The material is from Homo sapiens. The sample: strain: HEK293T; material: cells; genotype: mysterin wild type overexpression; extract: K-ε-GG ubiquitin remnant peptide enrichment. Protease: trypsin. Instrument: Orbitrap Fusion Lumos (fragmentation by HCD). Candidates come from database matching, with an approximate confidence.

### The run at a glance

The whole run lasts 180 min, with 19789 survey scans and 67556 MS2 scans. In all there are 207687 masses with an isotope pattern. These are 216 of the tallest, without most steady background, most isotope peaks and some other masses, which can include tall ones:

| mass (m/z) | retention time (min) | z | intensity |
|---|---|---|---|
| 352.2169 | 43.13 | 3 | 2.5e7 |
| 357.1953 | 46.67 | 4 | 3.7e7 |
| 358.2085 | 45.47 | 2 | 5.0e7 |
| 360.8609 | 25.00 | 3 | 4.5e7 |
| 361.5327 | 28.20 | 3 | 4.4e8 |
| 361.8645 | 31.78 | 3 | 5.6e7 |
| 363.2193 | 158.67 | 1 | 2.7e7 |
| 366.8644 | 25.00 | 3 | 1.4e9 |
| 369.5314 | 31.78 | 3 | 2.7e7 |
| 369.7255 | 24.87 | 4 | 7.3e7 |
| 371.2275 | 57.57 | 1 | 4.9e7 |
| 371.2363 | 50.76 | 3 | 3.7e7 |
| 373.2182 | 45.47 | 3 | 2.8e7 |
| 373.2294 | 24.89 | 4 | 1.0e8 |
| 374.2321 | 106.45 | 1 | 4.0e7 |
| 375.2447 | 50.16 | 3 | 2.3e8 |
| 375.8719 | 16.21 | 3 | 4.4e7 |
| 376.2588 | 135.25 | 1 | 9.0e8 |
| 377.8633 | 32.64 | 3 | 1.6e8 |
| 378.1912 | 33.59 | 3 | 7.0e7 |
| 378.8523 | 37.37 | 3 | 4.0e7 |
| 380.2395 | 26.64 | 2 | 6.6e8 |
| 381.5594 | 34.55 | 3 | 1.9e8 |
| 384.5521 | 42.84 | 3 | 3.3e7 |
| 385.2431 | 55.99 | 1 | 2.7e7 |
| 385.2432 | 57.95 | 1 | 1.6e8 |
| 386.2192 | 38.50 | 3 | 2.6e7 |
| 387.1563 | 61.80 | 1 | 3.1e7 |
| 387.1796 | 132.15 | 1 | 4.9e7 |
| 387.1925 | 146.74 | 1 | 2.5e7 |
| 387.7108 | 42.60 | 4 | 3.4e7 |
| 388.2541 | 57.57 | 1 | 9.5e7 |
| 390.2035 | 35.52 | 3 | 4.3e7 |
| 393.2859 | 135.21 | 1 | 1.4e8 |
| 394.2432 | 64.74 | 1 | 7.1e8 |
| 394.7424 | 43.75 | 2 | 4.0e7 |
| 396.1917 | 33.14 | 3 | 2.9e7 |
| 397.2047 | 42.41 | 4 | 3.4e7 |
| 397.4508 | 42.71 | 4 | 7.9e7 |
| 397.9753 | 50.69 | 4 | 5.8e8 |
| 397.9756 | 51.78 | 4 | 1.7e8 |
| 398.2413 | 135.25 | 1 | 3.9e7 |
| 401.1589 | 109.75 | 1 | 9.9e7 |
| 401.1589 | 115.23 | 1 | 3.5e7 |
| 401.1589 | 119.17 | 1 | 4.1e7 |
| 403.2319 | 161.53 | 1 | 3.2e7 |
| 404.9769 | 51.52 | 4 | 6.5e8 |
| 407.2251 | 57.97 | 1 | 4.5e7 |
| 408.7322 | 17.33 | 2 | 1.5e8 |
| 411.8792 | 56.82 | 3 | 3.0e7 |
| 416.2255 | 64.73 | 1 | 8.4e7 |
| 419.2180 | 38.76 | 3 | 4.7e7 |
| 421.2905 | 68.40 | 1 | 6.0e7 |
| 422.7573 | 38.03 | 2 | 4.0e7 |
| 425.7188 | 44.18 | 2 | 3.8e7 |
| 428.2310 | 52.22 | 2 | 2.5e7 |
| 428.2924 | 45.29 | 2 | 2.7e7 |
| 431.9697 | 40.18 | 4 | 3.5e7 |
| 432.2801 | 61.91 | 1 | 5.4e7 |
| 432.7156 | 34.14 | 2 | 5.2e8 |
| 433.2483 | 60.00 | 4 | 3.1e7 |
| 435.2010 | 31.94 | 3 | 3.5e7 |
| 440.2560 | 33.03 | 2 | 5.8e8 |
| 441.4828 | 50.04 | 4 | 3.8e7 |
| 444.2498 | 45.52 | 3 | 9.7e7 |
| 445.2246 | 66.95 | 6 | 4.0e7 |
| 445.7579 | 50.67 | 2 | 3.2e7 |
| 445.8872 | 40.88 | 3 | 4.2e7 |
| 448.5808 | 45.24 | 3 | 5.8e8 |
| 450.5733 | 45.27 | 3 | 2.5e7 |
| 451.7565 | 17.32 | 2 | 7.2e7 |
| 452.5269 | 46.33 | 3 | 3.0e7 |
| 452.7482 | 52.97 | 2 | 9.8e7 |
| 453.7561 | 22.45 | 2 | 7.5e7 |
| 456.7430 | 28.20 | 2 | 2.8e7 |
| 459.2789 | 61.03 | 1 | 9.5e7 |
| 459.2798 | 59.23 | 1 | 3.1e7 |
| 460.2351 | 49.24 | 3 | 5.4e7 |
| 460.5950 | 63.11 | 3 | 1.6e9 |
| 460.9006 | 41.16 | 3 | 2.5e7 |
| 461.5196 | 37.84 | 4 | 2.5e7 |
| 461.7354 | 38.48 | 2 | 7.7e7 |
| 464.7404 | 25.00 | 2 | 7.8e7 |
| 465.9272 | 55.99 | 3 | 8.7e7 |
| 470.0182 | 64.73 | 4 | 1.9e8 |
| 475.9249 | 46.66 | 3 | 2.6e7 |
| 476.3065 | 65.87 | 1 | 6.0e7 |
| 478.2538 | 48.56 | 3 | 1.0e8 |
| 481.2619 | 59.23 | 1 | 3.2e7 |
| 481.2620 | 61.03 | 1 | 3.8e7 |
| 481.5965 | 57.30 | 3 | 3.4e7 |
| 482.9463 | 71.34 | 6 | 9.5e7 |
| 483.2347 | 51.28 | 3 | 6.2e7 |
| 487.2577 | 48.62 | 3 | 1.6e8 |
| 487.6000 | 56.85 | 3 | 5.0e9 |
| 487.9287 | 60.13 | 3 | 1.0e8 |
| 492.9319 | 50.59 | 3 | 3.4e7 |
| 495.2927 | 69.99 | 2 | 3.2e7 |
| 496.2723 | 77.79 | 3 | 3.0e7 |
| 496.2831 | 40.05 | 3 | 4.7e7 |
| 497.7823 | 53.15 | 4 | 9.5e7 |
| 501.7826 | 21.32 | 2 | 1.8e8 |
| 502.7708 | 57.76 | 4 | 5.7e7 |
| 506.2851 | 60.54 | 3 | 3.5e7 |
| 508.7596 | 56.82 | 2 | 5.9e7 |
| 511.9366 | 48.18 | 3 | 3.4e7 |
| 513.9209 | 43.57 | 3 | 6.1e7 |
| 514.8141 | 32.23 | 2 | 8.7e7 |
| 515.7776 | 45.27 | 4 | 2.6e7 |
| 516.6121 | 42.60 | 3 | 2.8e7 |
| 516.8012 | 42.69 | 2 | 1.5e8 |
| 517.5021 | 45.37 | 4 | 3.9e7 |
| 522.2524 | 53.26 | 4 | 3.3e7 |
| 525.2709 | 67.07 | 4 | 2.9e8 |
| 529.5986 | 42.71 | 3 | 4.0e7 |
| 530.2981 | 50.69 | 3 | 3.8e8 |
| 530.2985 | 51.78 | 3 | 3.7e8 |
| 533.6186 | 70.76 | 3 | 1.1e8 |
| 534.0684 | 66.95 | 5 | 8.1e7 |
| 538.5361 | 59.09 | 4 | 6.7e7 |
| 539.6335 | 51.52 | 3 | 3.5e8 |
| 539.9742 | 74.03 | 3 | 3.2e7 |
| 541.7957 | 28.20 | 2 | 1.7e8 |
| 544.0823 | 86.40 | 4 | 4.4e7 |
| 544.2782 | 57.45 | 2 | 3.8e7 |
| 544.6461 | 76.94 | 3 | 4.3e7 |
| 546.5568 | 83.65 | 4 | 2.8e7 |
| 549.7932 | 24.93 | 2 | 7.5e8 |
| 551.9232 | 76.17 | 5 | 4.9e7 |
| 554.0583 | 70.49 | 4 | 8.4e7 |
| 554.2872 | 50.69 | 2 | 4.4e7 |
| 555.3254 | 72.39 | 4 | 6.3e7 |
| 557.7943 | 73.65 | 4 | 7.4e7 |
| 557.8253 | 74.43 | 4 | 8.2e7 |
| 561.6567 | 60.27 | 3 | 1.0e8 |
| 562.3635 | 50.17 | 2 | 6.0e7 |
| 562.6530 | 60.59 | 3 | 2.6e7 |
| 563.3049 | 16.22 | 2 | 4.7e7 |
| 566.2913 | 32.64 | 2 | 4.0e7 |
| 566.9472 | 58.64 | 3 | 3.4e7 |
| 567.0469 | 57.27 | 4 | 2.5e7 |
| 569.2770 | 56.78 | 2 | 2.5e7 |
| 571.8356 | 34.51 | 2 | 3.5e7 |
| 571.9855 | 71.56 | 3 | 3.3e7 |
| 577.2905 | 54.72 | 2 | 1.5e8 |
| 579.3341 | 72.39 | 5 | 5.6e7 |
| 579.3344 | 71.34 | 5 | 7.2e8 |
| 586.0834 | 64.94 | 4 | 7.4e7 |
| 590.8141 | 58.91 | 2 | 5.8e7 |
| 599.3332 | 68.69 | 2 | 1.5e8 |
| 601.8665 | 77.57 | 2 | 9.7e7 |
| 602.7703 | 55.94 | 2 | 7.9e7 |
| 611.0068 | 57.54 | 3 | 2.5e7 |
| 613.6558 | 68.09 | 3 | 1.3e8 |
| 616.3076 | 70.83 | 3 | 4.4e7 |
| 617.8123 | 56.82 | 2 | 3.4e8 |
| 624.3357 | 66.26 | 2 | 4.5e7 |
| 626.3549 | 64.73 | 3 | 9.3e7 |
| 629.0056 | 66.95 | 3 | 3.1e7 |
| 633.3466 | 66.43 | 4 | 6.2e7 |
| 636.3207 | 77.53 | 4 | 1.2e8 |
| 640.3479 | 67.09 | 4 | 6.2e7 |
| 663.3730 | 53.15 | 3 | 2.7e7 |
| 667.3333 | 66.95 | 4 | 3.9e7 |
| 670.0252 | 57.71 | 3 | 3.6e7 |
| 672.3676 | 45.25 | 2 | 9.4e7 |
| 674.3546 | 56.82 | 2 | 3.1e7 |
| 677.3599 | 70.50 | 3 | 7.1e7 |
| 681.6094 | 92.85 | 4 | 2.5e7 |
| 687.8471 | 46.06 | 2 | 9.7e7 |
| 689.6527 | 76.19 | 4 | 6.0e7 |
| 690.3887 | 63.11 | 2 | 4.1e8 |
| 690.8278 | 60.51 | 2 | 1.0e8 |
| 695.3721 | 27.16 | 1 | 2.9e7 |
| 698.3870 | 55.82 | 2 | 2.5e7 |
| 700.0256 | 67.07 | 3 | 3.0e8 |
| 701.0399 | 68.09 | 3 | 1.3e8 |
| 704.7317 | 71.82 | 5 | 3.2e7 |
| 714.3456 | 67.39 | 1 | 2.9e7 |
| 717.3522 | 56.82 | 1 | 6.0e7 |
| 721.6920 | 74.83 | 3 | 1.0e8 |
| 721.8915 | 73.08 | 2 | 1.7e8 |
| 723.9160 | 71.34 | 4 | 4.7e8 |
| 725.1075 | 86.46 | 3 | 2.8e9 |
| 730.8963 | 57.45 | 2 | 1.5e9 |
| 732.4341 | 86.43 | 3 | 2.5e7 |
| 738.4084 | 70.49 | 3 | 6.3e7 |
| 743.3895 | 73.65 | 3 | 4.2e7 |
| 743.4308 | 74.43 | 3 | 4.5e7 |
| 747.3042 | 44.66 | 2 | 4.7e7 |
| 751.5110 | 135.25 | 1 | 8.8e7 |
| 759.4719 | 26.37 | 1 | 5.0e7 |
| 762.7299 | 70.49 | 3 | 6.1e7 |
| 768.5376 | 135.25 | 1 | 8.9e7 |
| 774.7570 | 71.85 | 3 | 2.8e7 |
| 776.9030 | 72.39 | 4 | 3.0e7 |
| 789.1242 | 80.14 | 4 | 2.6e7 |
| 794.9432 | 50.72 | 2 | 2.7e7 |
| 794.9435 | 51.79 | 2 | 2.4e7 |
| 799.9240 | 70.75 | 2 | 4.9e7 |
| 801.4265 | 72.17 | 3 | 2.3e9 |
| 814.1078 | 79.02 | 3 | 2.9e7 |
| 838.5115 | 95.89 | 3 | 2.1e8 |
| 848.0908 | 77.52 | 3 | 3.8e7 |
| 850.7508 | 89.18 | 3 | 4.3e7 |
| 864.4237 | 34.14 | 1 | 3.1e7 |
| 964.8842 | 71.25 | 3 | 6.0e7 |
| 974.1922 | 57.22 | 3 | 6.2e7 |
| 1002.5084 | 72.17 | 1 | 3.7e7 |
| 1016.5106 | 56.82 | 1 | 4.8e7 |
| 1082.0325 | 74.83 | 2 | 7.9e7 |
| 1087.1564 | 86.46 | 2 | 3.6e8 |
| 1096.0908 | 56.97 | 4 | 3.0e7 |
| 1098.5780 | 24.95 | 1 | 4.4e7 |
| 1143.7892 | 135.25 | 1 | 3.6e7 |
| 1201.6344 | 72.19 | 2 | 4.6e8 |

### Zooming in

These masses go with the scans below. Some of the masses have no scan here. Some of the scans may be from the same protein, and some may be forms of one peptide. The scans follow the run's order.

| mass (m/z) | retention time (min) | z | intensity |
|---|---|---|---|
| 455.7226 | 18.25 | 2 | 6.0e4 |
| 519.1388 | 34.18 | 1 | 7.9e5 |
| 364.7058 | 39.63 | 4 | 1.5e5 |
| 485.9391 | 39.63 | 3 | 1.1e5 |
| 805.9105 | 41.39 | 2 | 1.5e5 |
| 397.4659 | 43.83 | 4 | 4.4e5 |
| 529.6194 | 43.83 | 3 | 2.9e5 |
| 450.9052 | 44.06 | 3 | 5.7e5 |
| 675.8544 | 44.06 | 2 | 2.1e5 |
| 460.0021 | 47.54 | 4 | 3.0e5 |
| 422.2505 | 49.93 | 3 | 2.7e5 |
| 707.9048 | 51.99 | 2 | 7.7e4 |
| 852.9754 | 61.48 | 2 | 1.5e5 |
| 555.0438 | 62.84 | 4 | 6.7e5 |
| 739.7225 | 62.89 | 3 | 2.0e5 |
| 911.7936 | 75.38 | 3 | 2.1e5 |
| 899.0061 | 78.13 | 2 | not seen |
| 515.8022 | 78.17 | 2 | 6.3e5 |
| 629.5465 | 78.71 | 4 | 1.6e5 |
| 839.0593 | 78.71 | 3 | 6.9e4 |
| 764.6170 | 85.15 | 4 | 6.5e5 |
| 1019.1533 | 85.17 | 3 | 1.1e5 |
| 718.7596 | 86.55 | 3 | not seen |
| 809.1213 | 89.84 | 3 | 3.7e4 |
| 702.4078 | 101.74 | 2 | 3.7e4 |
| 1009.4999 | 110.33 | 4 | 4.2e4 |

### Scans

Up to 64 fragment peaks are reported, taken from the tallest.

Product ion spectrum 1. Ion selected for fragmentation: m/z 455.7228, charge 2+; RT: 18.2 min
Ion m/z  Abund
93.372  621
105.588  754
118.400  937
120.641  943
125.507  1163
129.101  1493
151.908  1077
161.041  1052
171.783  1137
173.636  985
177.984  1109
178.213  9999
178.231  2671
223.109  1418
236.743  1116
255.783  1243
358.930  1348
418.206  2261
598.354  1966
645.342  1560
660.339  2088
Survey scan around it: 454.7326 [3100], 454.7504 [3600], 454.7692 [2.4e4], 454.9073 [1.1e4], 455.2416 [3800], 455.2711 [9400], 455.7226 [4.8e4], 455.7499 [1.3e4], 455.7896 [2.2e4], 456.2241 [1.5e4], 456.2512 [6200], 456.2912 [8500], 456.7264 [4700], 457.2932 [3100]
Fragment annotation:
y(4): 418.206
y(5): 660.339
a(2): 223.109
Peptide call: SYK[GG]GEGR (prob. 0.75)
Protein: Zinc finger CCCH-type antiviral protein 1 (ZC3HAV1, Q7Z2W4), if the peptide is right

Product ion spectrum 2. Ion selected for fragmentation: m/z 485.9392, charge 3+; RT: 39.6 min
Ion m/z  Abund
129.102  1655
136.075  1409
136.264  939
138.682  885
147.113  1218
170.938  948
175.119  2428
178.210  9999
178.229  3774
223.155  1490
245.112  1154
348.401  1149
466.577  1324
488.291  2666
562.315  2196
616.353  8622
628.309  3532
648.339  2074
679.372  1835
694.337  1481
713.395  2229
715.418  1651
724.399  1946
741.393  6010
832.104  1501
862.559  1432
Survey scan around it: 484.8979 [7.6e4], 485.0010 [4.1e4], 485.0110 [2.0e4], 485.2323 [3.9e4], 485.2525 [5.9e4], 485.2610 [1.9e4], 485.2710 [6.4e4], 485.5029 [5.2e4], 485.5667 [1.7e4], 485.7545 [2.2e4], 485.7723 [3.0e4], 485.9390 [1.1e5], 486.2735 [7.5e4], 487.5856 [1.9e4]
Fragment annotation:
y(4): 616.353
b(6): 741.393
b(5): 628.309
y(3): 488.291
y(1): 175.119
a(6): 713.395
y(5): 715.418
Peptide call: VDREQLVQK[GG]AR (prob. 0.99)
Protein: 14-3-3 protein gamma (YWHAG, P61981)

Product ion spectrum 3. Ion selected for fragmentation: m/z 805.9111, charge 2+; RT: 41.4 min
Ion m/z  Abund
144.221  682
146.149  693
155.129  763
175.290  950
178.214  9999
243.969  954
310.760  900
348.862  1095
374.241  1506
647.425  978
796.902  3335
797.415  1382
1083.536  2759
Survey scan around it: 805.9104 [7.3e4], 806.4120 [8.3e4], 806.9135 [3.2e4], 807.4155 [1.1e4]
Fragment annotation:
prec-H2O++: 796.902
y(9): 1083.536
y(3): 374.241
Peptide call: EGVK[GG]TENDHINLK (prob. 0.60)
Protein: Small ubiquitin-related modifier 3 (SUMO3, P55854), if the peptide is right

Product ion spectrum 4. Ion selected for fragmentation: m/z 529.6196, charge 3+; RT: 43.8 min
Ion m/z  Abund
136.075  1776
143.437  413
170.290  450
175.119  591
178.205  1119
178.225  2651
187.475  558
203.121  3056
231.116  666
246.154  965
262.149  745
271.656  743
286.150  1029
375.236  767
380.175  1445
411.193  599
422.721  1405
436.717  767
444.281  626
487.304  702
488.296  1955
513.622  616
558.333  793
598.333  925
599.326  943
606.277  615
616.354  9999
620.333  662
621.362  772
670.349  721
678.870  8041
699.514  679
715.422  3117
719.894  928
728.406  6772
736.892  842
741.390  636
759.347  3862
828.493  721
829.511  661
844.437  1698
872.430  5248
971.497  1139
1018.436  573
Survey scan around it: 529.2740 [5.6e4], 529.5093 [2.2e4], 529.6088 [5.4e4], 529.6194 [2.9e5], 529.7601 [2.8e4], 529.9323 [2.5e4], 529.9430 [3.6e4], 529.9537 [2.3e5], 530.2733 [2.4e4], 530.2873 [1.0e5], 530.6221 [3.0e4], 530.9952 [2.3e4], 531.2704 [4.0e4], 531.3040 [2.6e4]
Relative to scan 2, the neutral mass is about 131.04 Da heavier. The peaks in common include scan 2's y(1), y(3), y(4) and y(5). Shifted by that mass: that scan's b(5) to 759.347 (b(6) here), b(6) to 872.430 (b(7) here).
Fragment annotation:
y(4): 616.354
y(10)++: 678.870
y(11)++: 728.406
b(7): 872.430
b(6): 759.347
y(5): 715.422
a(2): 203.121
y(3): 488.296
a(7): 844.437
b(6)++: 380.175
b(8): 971.497
internal RE: 286.150
y(2): 246.154
y(4)-NH3: 599.326
y(11)-NH3++: 719.894
y(9)++: 621.362
b(7)++: 436.717
y(10)-NH3++: 670.349
y(6): 828.493
b(2): 231.116
y(1): 175.119
Peptide call: MVDREQLVQK[GG]AR (prob. 0.99)
Protein: 14-3-3 protein gamma (YWHAG, P61981)

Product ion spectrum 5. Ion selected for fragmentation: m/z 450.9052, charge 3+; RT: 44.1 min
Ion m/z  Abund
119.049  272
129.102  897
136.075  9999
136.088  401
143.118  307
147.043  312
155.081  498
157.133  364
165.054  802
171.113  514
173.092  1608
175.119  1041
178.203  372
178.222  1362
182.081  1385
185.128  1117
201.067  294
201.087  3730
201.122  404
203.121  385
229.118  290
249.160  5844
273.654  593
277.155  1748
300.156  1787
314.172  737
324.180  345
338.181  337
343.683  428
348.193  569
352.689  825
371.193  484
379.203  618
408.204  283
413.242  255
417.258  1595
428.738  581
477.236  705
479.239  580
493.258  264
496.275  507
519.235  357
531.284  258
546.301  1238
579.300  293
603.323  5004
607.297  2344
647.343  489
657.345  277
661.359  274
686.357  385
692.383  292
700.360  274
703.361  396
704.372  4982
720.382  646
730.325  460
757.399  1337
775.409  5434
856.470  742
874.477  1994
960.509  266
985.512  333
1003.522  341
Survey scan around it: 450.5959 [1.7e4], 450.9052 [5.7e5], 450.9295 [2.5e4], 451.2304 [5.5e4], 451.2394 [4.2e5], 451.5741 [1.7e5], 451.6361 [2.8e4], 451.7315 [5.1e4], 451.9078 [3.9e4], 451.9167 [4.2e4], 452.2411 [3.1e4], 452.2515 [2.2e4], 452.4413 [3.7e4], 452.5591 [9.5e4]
Fragment annotation:
immonium Y: 136.075
a(2): 249.160
y(6): 775.409
y(4): 603.323
y(5): 704.372
internal AE: 201.087
y(7): 874.477
internal AEV: 300.156
b(2): 277.155
internal AT: 173.092
y(2): 417.258
y(6)-H2O: 757.399
y(3): 546.301
internal LA: 185.128
y(1): 175.119
y(5)++: 352.689
y(7)-H2O: 856.470
internal LAE: 314.172
b(4): 477.236
y(6)-H2O++: 379.203
y(3)++: 273.654
y(7)-H2O++: 428.738
b(3): 348.193
internal VA: 171.113
internal AT-H2O: 155.081
b(6): 647.343
internal AEVA: 371.193
y(5)-H2O++: 343.683
y(5)-H2O: 686.357
internal LA-CO: 157.133
y(8): 1003.522
y(8)-H2O: 985.512
internal VA-CO: 143.118
internal EV: 229.118
y(8)-H2O++: 493.258
internal LAEV: 413.242
Peptide call: YLAEVATGEK[GG]R (prob. 0.99)
Protein: 14-3-3 protein gamma (YWHAG, P61981)

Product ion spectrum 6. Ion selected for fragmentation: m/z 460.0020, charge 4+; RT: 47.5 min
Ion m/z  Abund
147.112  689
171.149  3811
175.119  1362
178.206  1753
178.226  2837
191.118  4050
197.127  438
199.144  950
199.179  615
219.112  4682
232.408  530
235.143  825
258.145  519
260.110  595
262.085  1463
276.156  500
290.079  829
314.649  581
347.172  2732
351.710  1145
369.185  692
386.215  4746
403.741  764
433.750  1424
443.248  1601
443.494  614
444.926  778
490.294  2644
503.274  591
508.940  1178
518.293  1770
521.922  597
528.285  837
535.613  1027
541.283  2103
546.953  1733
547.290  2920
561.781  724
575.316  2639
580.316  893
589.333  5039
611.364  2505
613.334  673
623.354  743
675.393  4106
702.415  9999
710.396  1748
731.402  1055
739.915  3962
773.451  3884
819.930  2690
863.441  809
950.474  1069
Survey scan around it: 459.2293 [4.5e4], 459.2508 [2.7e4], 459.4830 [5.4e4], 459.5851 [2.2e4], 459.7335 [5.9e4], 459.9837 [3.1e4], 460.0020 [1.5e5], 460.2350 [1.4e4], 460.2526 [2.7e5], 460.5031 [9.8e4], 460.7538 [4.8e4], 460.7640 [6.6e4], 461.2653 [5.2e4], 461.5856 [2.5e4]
Fragment annotation:
y(3): 386.215
y(10)++: 675.393
y(11)++: 739.915
a(2): 171.149
y(12)+++ isotope: 547.290
y(12)++: 819.930
y(8)++: 490.294
y(9)++: 611.364
y(6): 710.396
y(12)+++: 546.953
y(7)++: 433.750
y(1): 175.119
y(11)-NH3++: 731.402
b(2): 199.144
y(3)-NH3: 369.185
internal EQK[GG]L: 613.334
Peptide call: VVC[Carbamidomethyl]EQK[GG]LRPNIPNR (prob. 0.99)
Protein: TGF-beta receptor type-1 (TGFBR1, P36897)

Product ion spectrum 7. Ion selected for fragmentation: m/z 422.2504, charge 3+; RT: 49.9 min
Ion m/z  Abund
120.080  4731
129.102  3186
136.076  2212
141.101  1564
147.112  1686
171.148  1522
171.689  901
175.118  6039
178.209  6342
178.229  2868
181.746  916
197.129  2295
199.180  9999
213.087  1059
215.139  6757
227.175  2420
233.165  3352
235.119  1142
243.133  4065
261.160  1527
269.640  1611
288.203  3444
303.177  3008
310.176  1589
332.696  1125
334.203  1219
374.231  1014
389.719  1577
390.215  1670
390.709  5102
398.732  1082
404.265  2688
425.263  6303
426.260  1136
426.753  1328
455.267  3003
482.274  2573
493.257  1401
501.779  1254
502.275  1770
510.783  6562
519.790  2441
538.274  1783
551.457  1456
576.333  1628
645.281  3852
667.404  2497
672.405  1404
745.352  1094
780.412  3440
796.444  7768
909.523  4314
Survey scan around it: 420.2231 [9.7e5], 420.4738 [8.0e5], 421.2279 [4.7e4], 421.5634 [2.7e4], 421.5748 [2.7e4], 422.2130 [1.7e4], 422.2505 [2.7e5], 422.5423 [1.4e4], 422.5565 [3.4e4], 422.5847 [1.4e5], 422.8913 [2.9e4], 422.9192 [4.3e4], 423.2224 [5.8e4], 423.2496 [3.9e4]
Fragment annotation:
a(2): 199.180
y(5): 796.444
internal LE-CO: 215.139
y(7)-H2O++: 510.783
y(3): 425.263
y(1): 175.118
y(6): 909.523
internal LE: 243.133
y(2): 288.203
y(6)++: 455.267
y(4): 667.404
y(7)++: 519.790
b(2): 227.175
y(5)-NH3++: 390.215
y(8)++: 576.333
y(5)-H2O++: 389.719
y(4)++: 334.203
y(5)++: 398.732
Peptide call: LLELEK[GG]HIR (prob. 0.99)
Protein: 3-keto-steroid reductase/17-beta-hydroxysteroid dehydrogenase 7 (HSD17B7, P56937)

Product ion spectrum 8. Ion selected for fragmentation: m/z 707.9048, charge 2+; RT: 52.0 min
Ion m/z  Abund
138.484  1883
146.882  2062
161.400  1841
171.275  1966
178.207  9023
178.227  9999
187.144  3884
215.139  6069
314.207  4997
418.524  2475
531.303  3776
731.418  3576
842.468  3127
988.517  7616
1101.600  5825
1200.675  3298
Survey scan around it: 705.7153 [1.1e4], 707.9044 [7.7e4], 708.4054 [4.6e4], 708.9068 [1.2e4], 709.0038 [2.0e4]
Fragment annotation:
y(8): 988.517
b(2): 215.139
y(9): 1101.600
b(3): 314.207
a(2): 187.144
y(4): 531.303
y(6): 731.418
y(10): 1200.675
Peptide call: TIVLQESIGK[GG]GR (prob. 0.90)
Protein: TGF-beta receptor type-1 (TGFBR1, P36897)

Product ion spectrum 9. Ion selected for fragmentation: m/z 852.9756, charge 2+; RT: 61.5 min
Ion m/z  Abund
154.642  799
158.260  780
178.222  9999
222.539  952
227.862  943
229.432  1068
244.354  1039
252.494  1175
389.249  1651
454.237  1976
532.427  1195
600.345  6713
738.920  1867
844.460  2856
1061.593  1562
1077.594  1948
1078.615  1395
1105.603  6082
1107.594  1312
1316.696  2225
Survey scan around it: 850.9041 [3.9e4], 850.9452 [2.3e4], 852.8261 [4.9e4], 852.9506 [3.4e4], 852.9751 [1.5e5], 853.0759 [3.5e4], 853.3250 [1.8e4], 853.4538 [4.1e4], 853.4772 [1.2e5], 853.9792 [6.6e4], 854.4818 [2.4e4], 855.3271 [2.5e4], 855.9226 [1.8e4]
Fragment annotation:
y(4): 600.345
b(9): 1105.603
prec-NH3++: 844.460
b(11): 1316.696
internal PNK[GG]: 454.237
y(11)++: 738.920
y(2): 389.249
Peptide call: LDFLRPYTVPNK[GG]K (prob. 0.80) / LDFLRPYTVPNKK[GG] (prob. 0.10)
Protein: Proteasome subunit beta type-7 (PSMB7, Q99436)

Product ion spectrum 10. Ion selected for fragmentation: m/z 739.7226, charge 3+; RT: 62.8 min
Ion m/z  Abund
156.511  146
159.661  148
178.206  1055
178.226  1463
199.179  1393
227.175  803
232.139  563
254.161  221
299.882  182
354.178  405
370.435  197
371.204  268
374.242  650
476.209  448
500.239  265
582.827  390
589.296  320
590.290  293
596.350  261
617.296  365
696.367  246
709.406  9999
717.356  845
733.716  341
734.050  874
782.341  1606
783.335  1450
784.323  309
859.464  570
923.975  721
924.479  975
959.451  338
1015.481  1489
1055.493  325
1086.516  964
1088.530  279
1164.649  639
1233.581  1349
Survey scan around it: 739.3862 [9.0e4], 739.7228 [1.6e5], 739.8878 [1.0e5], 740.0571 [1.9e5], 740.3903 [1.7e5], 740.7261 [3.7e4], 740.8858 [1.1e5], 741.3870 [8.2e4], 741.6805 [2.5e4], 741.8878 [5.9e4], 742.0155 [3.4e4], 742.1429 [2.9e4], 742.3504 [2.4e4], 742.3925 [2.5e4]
Fragment annotation:
y(12)++: 709.406
b(6)-H2O: 782.341
b(6)-NH3: 783.335
y(16)++ isotope: 924.479
prec-NH3+++: 734.050
y(16)++: 923.975
y(10): 1164.649
y(15)++: 859.464
b(2)-NH3: 354.178
y(10)++: 582.827
prec-H2O+++: 733.716
b(2): 371.204
b(3): 500.239
y(5): 596.350
y(2)-H2O: 254.161
Peptide call: QK[GG]ENADPRPPVQFPNLPR (prob. 0.90)
Protein: Protein DDI1 homolog 2 (DDI2, Q5TDH0)

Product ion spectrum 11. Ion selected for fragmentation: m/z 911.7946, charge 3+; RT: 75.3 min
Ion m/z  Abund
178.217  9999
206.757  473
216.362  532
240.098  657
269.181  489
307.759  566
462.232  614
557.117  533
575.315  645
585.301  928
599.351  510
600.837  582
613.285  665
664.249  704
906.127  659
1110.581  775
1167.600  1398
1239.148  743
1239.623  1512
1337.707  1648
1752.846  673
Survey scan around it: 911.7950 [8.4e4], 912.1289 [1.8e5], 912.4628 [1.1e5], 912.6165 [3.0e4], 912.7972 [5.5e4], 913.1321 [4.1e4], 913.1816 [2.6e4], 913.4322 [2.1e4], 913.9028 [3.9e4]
Fragment annotation:
y(13): 1337.707
y(11): 1167.600
y(10): 1110.581
internal PDTEAV: 613.285
prec-NH3+++: 906.127
b(2)-NH3: 240.098
y(5): 575.315
y(4): 462.232
Peptide call: QQPDTEAVLN[Deamidated]GK[GG]GLGTGTLYIAESR (prob. 0.85)
Protein: Methylosome subunit pICln (CLNS1A, P54105)

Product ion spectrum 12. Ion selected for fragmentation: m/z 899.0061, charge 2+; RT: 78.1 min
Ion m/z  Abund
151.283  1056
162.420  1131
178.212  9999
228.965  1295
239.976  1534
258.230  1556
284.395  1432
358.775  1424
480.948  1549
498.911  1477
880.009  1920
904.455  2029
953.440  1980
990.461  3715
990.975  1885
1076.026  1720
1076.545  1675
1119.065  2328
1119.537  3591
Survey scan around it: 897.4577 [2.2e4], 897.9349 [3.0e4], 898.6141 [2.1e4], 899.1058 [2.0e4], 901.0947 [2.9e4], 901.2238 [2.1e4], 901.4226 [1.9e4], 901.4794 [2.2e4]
Fragment annotation: nothing assigned
Peptide call: no peptide assigned

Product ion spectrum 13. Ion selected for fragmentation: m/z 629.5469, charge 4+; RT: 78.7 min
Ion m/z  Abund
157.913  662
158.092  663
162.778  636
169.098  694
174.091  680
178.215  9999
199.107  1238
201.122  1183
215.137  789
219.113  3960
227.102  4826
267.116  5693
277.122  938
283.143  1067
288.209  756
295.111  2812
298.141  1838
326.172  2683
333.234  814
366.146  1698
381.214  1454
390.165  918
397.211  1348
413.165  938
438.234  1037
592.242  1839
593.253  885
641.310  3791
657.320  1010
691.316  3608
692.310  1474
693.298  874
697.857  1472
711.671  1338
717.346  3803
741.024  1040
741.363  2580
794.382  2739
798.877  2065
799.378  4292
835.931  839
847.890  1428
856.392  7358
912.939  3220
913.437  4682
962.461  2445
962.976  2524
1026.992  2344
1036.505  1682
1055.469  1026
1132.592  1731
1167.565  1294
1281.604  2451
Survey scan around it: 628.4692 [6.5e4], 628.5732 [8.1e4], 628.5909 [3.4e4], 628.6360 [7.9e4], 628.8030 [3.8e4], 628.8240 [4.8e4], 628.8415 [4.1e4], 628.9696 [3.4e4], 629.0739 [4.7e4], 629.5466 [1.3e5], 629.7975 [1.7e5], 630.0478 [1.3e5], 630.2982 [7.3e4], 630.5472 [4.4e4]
Fragment annotation:
y(13)++: 856.392
a(2): 267.116
internal PE: 227.102
y(14)++ isotope: 913.437
y(17)+++: 717.346
y(9)++: 641.310
b(6): 691.316
y(14)++: 912.939
b(2): 295.111
y(6): 794.382
internal PEV: 326.172
y(11)++: 741.363
y(9): 1281.604
y(15)++: 962.461
y(16)++: 1026.992
y(12)++: 798.877
b(5): 592.242
internal APE: 298.141
b(3): 366.146
y(7): 1036.505
y(10)++: 697.857
y(3): 381.214
y(13)-NH3++: 847.890
internal APEV: 397.211
y(8): 1167.565
internal PE-CO: 199.107
internal SI: 201.122
y(18)+++: 741.024
y(5): 657.320
internal AP: 169.098
Peptide call: YMAPEVLDDSINMK[GG]HFESFK (prob. 0.99)
Protein: TGF-beta receptor type-1 (TGFBR1, P36897)

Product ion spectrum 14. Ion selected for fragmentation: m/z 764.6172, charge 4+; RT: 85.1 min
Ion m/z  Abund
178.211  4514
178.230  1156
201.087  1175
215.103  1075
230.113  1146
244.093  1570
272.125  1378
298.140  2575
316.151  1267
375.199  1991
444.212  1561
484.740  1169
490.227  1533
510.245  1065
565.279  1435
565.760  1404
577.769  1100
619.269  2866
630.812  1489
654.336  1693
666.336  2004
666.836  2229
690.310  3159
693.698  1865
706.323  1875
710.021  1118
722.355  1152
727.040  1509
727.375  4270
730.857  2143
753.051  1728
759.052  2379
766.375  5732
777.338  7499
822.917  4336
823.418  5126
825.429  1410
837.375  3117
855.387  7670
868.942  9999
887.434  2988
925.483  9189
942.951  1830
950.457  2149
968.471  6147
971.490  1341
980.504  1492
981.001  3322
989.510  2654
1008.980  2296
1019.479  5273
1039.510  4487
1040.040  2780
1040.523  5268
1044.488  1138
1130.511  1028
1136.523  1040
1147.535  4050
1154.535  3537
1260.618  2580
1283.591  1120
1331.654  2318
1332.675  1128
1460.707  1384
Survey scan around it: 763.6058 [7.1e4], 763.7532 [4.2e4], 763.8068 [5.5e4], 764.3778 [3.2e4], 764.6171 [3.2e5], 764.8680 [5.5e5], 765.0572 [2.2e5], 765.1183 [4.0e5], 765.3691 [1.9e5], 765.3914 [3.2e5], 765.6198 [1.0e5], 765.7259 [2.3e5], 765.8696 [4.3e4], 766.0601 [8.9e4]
Fragment annotation:
b(7): 855.387
y(7): 777.338
b(8): 968.471
y(13)++: 766.375
y(8): 1019.479
y(14)++ isotope: 823.418
b(9): 1039.510
y(14)++: 822.917
y(9): 1147.535
b(10): 1154.535
y(6): 690.310
b(7)-H2O: 837.375
y(15)++: 887.434
y(5): 619.269
y(10): 1260.618
y(11): 1331.654
y(17)++: 1008.980
y(11)++ isotope: 666.836
b(8)-H2O: 950.457
y(12)++: 730.857
y(11)++: 666.336
y(3): 375.199
b(12)++: 706.323
y(16)-NH3++: 942.951
internal DQ: 244.093
y(4): 490.227
y(10)++: 630.812
y(9)-NH3++: 565.760
y(12): 1460.707
internal AEA: 272.125
a(3): 316.151
internal AE: 201.087
b(8)++: 484.740
y(18)++: 1044.488
b(10)++: 577.769
internal DV: 215.103
y(8)++: 510.245
b(10)-H2O: 1136.523
y(9)-NH3: 1130.511
Peptide call: EDVRPEEIADQELAEALQK[GG]SAEDAER (prob. 0.99)
Protein: Protein DDI1 homolog 2 (DDI2, Q5TDH0)

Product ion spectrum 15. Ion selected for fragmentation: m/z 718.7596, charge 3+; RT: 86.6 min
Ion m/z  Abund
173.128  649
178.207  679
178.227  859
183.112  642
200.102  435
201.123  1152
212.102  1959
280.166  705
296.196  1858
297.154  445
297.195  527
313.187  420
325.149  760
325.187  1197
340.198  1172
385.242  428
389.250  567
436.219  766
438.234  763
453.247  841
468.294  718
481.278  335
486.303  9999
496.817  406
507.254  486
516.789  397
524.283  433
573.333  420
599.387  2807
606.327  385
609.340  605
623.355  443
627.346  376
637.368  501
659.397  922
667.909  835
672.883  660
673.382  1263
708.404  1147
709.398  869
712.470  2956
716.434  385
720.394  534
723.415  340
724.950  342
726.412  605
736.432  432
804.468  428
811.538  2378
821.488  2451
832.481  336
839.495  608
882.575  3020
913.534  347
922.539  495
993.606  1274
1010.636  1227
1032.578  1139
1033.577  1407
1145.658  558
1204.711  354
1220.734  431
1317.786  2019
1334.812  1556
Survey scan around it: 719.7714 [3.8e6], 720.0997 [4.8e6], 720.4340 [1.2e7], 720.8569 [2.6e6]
Fragment annotation:
b(4): 325.187
y(6): 659.397
y(13)++: 709.398
b(6): 453.247
y(10)-NH3: 1145.658
b(8): 623.355
b(9): 736.432
b(17)++: 804.468
y(10)-NH3++: 573.333
Peptide call: AGPVAGGLLSPARLYAIAAKEK as its M+1 isotope (prob. 0.45)
Protein: Leucine-rich PPR motif-containing protein, mitochondrial (LRPPRC, P42704), if the peptide is right

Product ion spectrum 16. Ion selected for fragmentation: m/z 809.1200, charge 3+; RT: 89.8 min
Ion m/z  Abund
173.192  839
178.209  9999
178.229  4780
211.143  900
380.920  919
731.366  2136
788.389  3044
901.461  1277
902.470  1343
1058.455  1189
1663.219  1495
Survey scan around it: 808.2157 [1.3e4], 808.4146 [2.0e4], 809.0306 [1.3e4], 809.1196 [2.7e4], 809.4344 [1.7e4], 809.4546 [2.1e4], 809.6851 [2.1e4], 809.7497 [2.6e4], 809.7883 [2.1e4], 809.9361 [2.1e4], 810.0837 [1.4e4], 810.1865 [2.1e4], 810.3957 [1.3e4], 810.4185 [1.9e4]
Fragment annotation:
y(8): 788.389
y(7): 731.366
y(9) isotope: 902.470
y(9): 901.461
Peptide call: VSPLTPK[GG]LFNSLLLGPTASNNK (prob. 0.60)
Protein: Lysine-specific demethylase 3B (KDM3B, Q7LBC6), if the peptide is right

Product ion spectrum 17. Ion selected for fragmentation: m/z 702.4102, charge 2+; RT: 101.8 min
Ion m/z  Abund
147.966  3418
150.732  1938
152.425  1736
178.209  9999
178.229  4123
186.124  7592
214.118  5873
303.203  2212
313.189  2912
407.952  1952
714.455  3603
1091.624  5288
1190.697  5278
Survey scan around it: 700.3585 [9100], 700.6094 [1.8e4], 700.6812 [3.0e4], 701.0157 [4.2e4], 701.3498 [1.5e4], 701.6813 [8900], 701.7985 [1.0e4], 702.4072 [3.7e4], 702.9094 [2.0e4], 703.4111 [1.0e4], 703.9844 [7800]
Fragment annotation:
a(2): 186.124
b(2): 214.118
y(10): 1091.624
y(11): 1190.697
y(7): 714.455
b(3): 313.189
y(3): 303.203
Peptide call: NVVMFVAQVLVGK (prob. 0.90)
Protein: Zinc finger CCCH-type antiviral protein 1 (ZC3HAV1, Q7Z2W4)

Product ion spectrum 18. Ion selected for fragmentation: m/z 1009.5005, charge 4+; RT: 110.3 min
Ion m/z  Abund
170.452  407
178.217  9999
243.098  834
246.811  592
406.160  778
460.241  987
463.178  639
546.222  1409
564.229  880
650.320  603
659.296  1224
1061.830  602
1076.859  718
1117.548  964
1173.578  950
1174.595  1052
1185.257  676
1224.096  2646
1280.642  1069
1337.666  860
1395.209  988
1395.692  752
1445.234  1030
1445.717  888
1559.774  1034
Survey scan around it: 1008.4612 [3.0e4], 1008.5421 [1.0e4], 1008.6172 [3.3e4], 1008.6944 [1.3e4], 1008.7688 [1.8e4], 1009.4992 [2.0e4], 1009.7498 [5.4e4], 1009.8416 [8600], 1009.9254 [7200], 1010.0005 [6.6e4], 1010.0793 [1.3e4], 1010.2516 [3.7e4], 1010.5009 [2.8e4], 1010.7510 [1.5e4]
Fragment annotation:
y(20)++: 1224.096
b(5)-H2O: 546.222
b(6)-H2O: 659.296
y(21)++: 1280.642
y(4): 460.241
y(19)++: 1173.578
b(5): 564.229
y(22)++: 1337.666
b(2): 243.098
b(3): 406.160
b(4): 463.178
Peptide call: [Acetyl]-AEYGTLLQDLTNNITLEDLEQLKSAC[Carbamidomethyl]K[GG]EDIPSEK (prob. 0.50) / [Acetyl]-AEYGTLLQDLTNNITLEDLEQLK[GG]SAC[Carbamidomethyl]KEDIPSEK (prob. 0.40)
Protein: Astrocytic phosphoprotein PEA-15 (PEA15, Q15121)

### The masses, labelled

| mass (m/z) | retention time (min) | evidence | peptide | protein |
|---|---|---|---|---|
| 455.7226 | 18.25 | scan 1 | SYK[GG]GEGR (uncertain) | ZC3HAV1, if the peptide is right |
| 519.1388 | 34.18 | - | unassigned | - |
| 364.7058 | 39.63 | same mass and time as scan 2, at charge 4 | VDREQLVQK[GG]AR | YWHAG |
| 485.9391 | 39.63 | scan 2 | VDREQLVQK[GG]AR | YWHAG |
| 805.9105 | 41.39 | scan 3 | EGVK[GG]TENDHINLK (uncertain) | SUMO3, if the peptide is right |
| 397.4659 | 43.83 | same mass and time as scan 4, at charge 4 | MVDREQLVQK[GG]AR | YWHAG |
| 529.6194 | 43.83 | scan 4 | MVDREQLVQK[GG]AR | YWHAG |
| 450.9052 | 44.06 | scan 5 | YLAEVATGEK[GG]R | YWHAG |
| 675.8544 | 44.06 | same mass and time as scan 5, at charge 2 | YLAEVATGEK[GG]R | YWHAG |
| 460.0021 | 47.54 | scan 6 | VVC[Carbamidomethyl]EQK[GG]LRPNIPNR | TGFBR1 |
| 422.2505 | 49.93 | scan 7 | LLELEK[GG]HIR | HSD17B7 |
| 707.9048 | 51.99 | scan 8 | TIVLQESIGK[GG]GR | TGFBR1 |
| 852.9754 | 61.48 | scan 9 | LDFLRPYTVPNK[GG]K (site uncertain) | PSMB7 |
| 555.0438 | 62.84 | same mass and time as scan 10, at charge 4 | QK[GG]ENADPRPPVQFPNLPR | DDI2 |
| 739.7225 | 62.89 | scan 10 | QK[GG]ENADPRPPVQFPNLPR | DDI2 |
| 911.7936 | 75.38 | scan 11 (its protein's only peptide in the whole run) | QQPDTEAVLN[Deamidated]GK[GG]GLGTGTLYIAESR | CLNS1A (rests on one peptide) |
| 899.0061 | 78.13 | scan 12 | unassigned | - |
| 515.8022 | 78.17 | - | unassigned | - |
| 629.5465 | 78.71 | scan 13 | YMAPEVLDDSINMK[GG]HFESFK | TGFBR1 |
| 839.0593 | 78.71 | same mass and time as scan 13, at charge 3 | YMAPEVLDDSINMK[GG]HFESFK | TGFBR1 |
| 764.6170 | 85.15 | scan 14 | EDVRPEEIADQELAEALQK[GG]SAEDAER | DDI2 |
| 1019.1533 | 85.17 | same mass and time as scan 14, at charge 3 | EDVRPEEIADQELAEALQK[GG]SAEDAER | DDI2 |
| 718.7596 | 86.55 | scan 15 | AGPVAGGLLSPARLYAIAAKEK as its M+1 isotope (only a guess) | LRPPRC, if the peptide is right |
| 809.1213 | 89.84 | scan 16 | VSPLTPK[GG]LFNSLLLGPTASNNK (uncertain) | KDM3B, if the peptide is right |
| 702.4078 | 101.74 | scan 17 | NVVMFVAQVLVGK | ZC3HAV1 |
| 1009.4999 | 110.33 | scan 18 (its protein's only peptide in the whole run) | [Acetyl]-AEYGTLLQDLTNNITLEDLEQLKSAC[Carbamidomethyl]K[GG]EDIPSEK (site uncertain) | PEA15 (rests on one peptide) |

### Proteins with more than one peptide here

- Scans 2, 4 and 5: 3 peptides of 14-3-3 protein gamma (YWHAG, P61981). These scans cover residues 1-12 and 133-143 of its 247 residues.
- Scans 6, 8 and 13: 3 peptides of TGF-beta receptor type-1 (TGFBR1, P36897). These scans cover residues 204-215, 378-397 and 444-457 of its 503 residues.
- Scans 10 and 14: 2 peptides of Protein DDI1 homolog 2 (DDI2, Q5TDH0). These scans cover residues 76-93 and 371-396 of its 399 residues.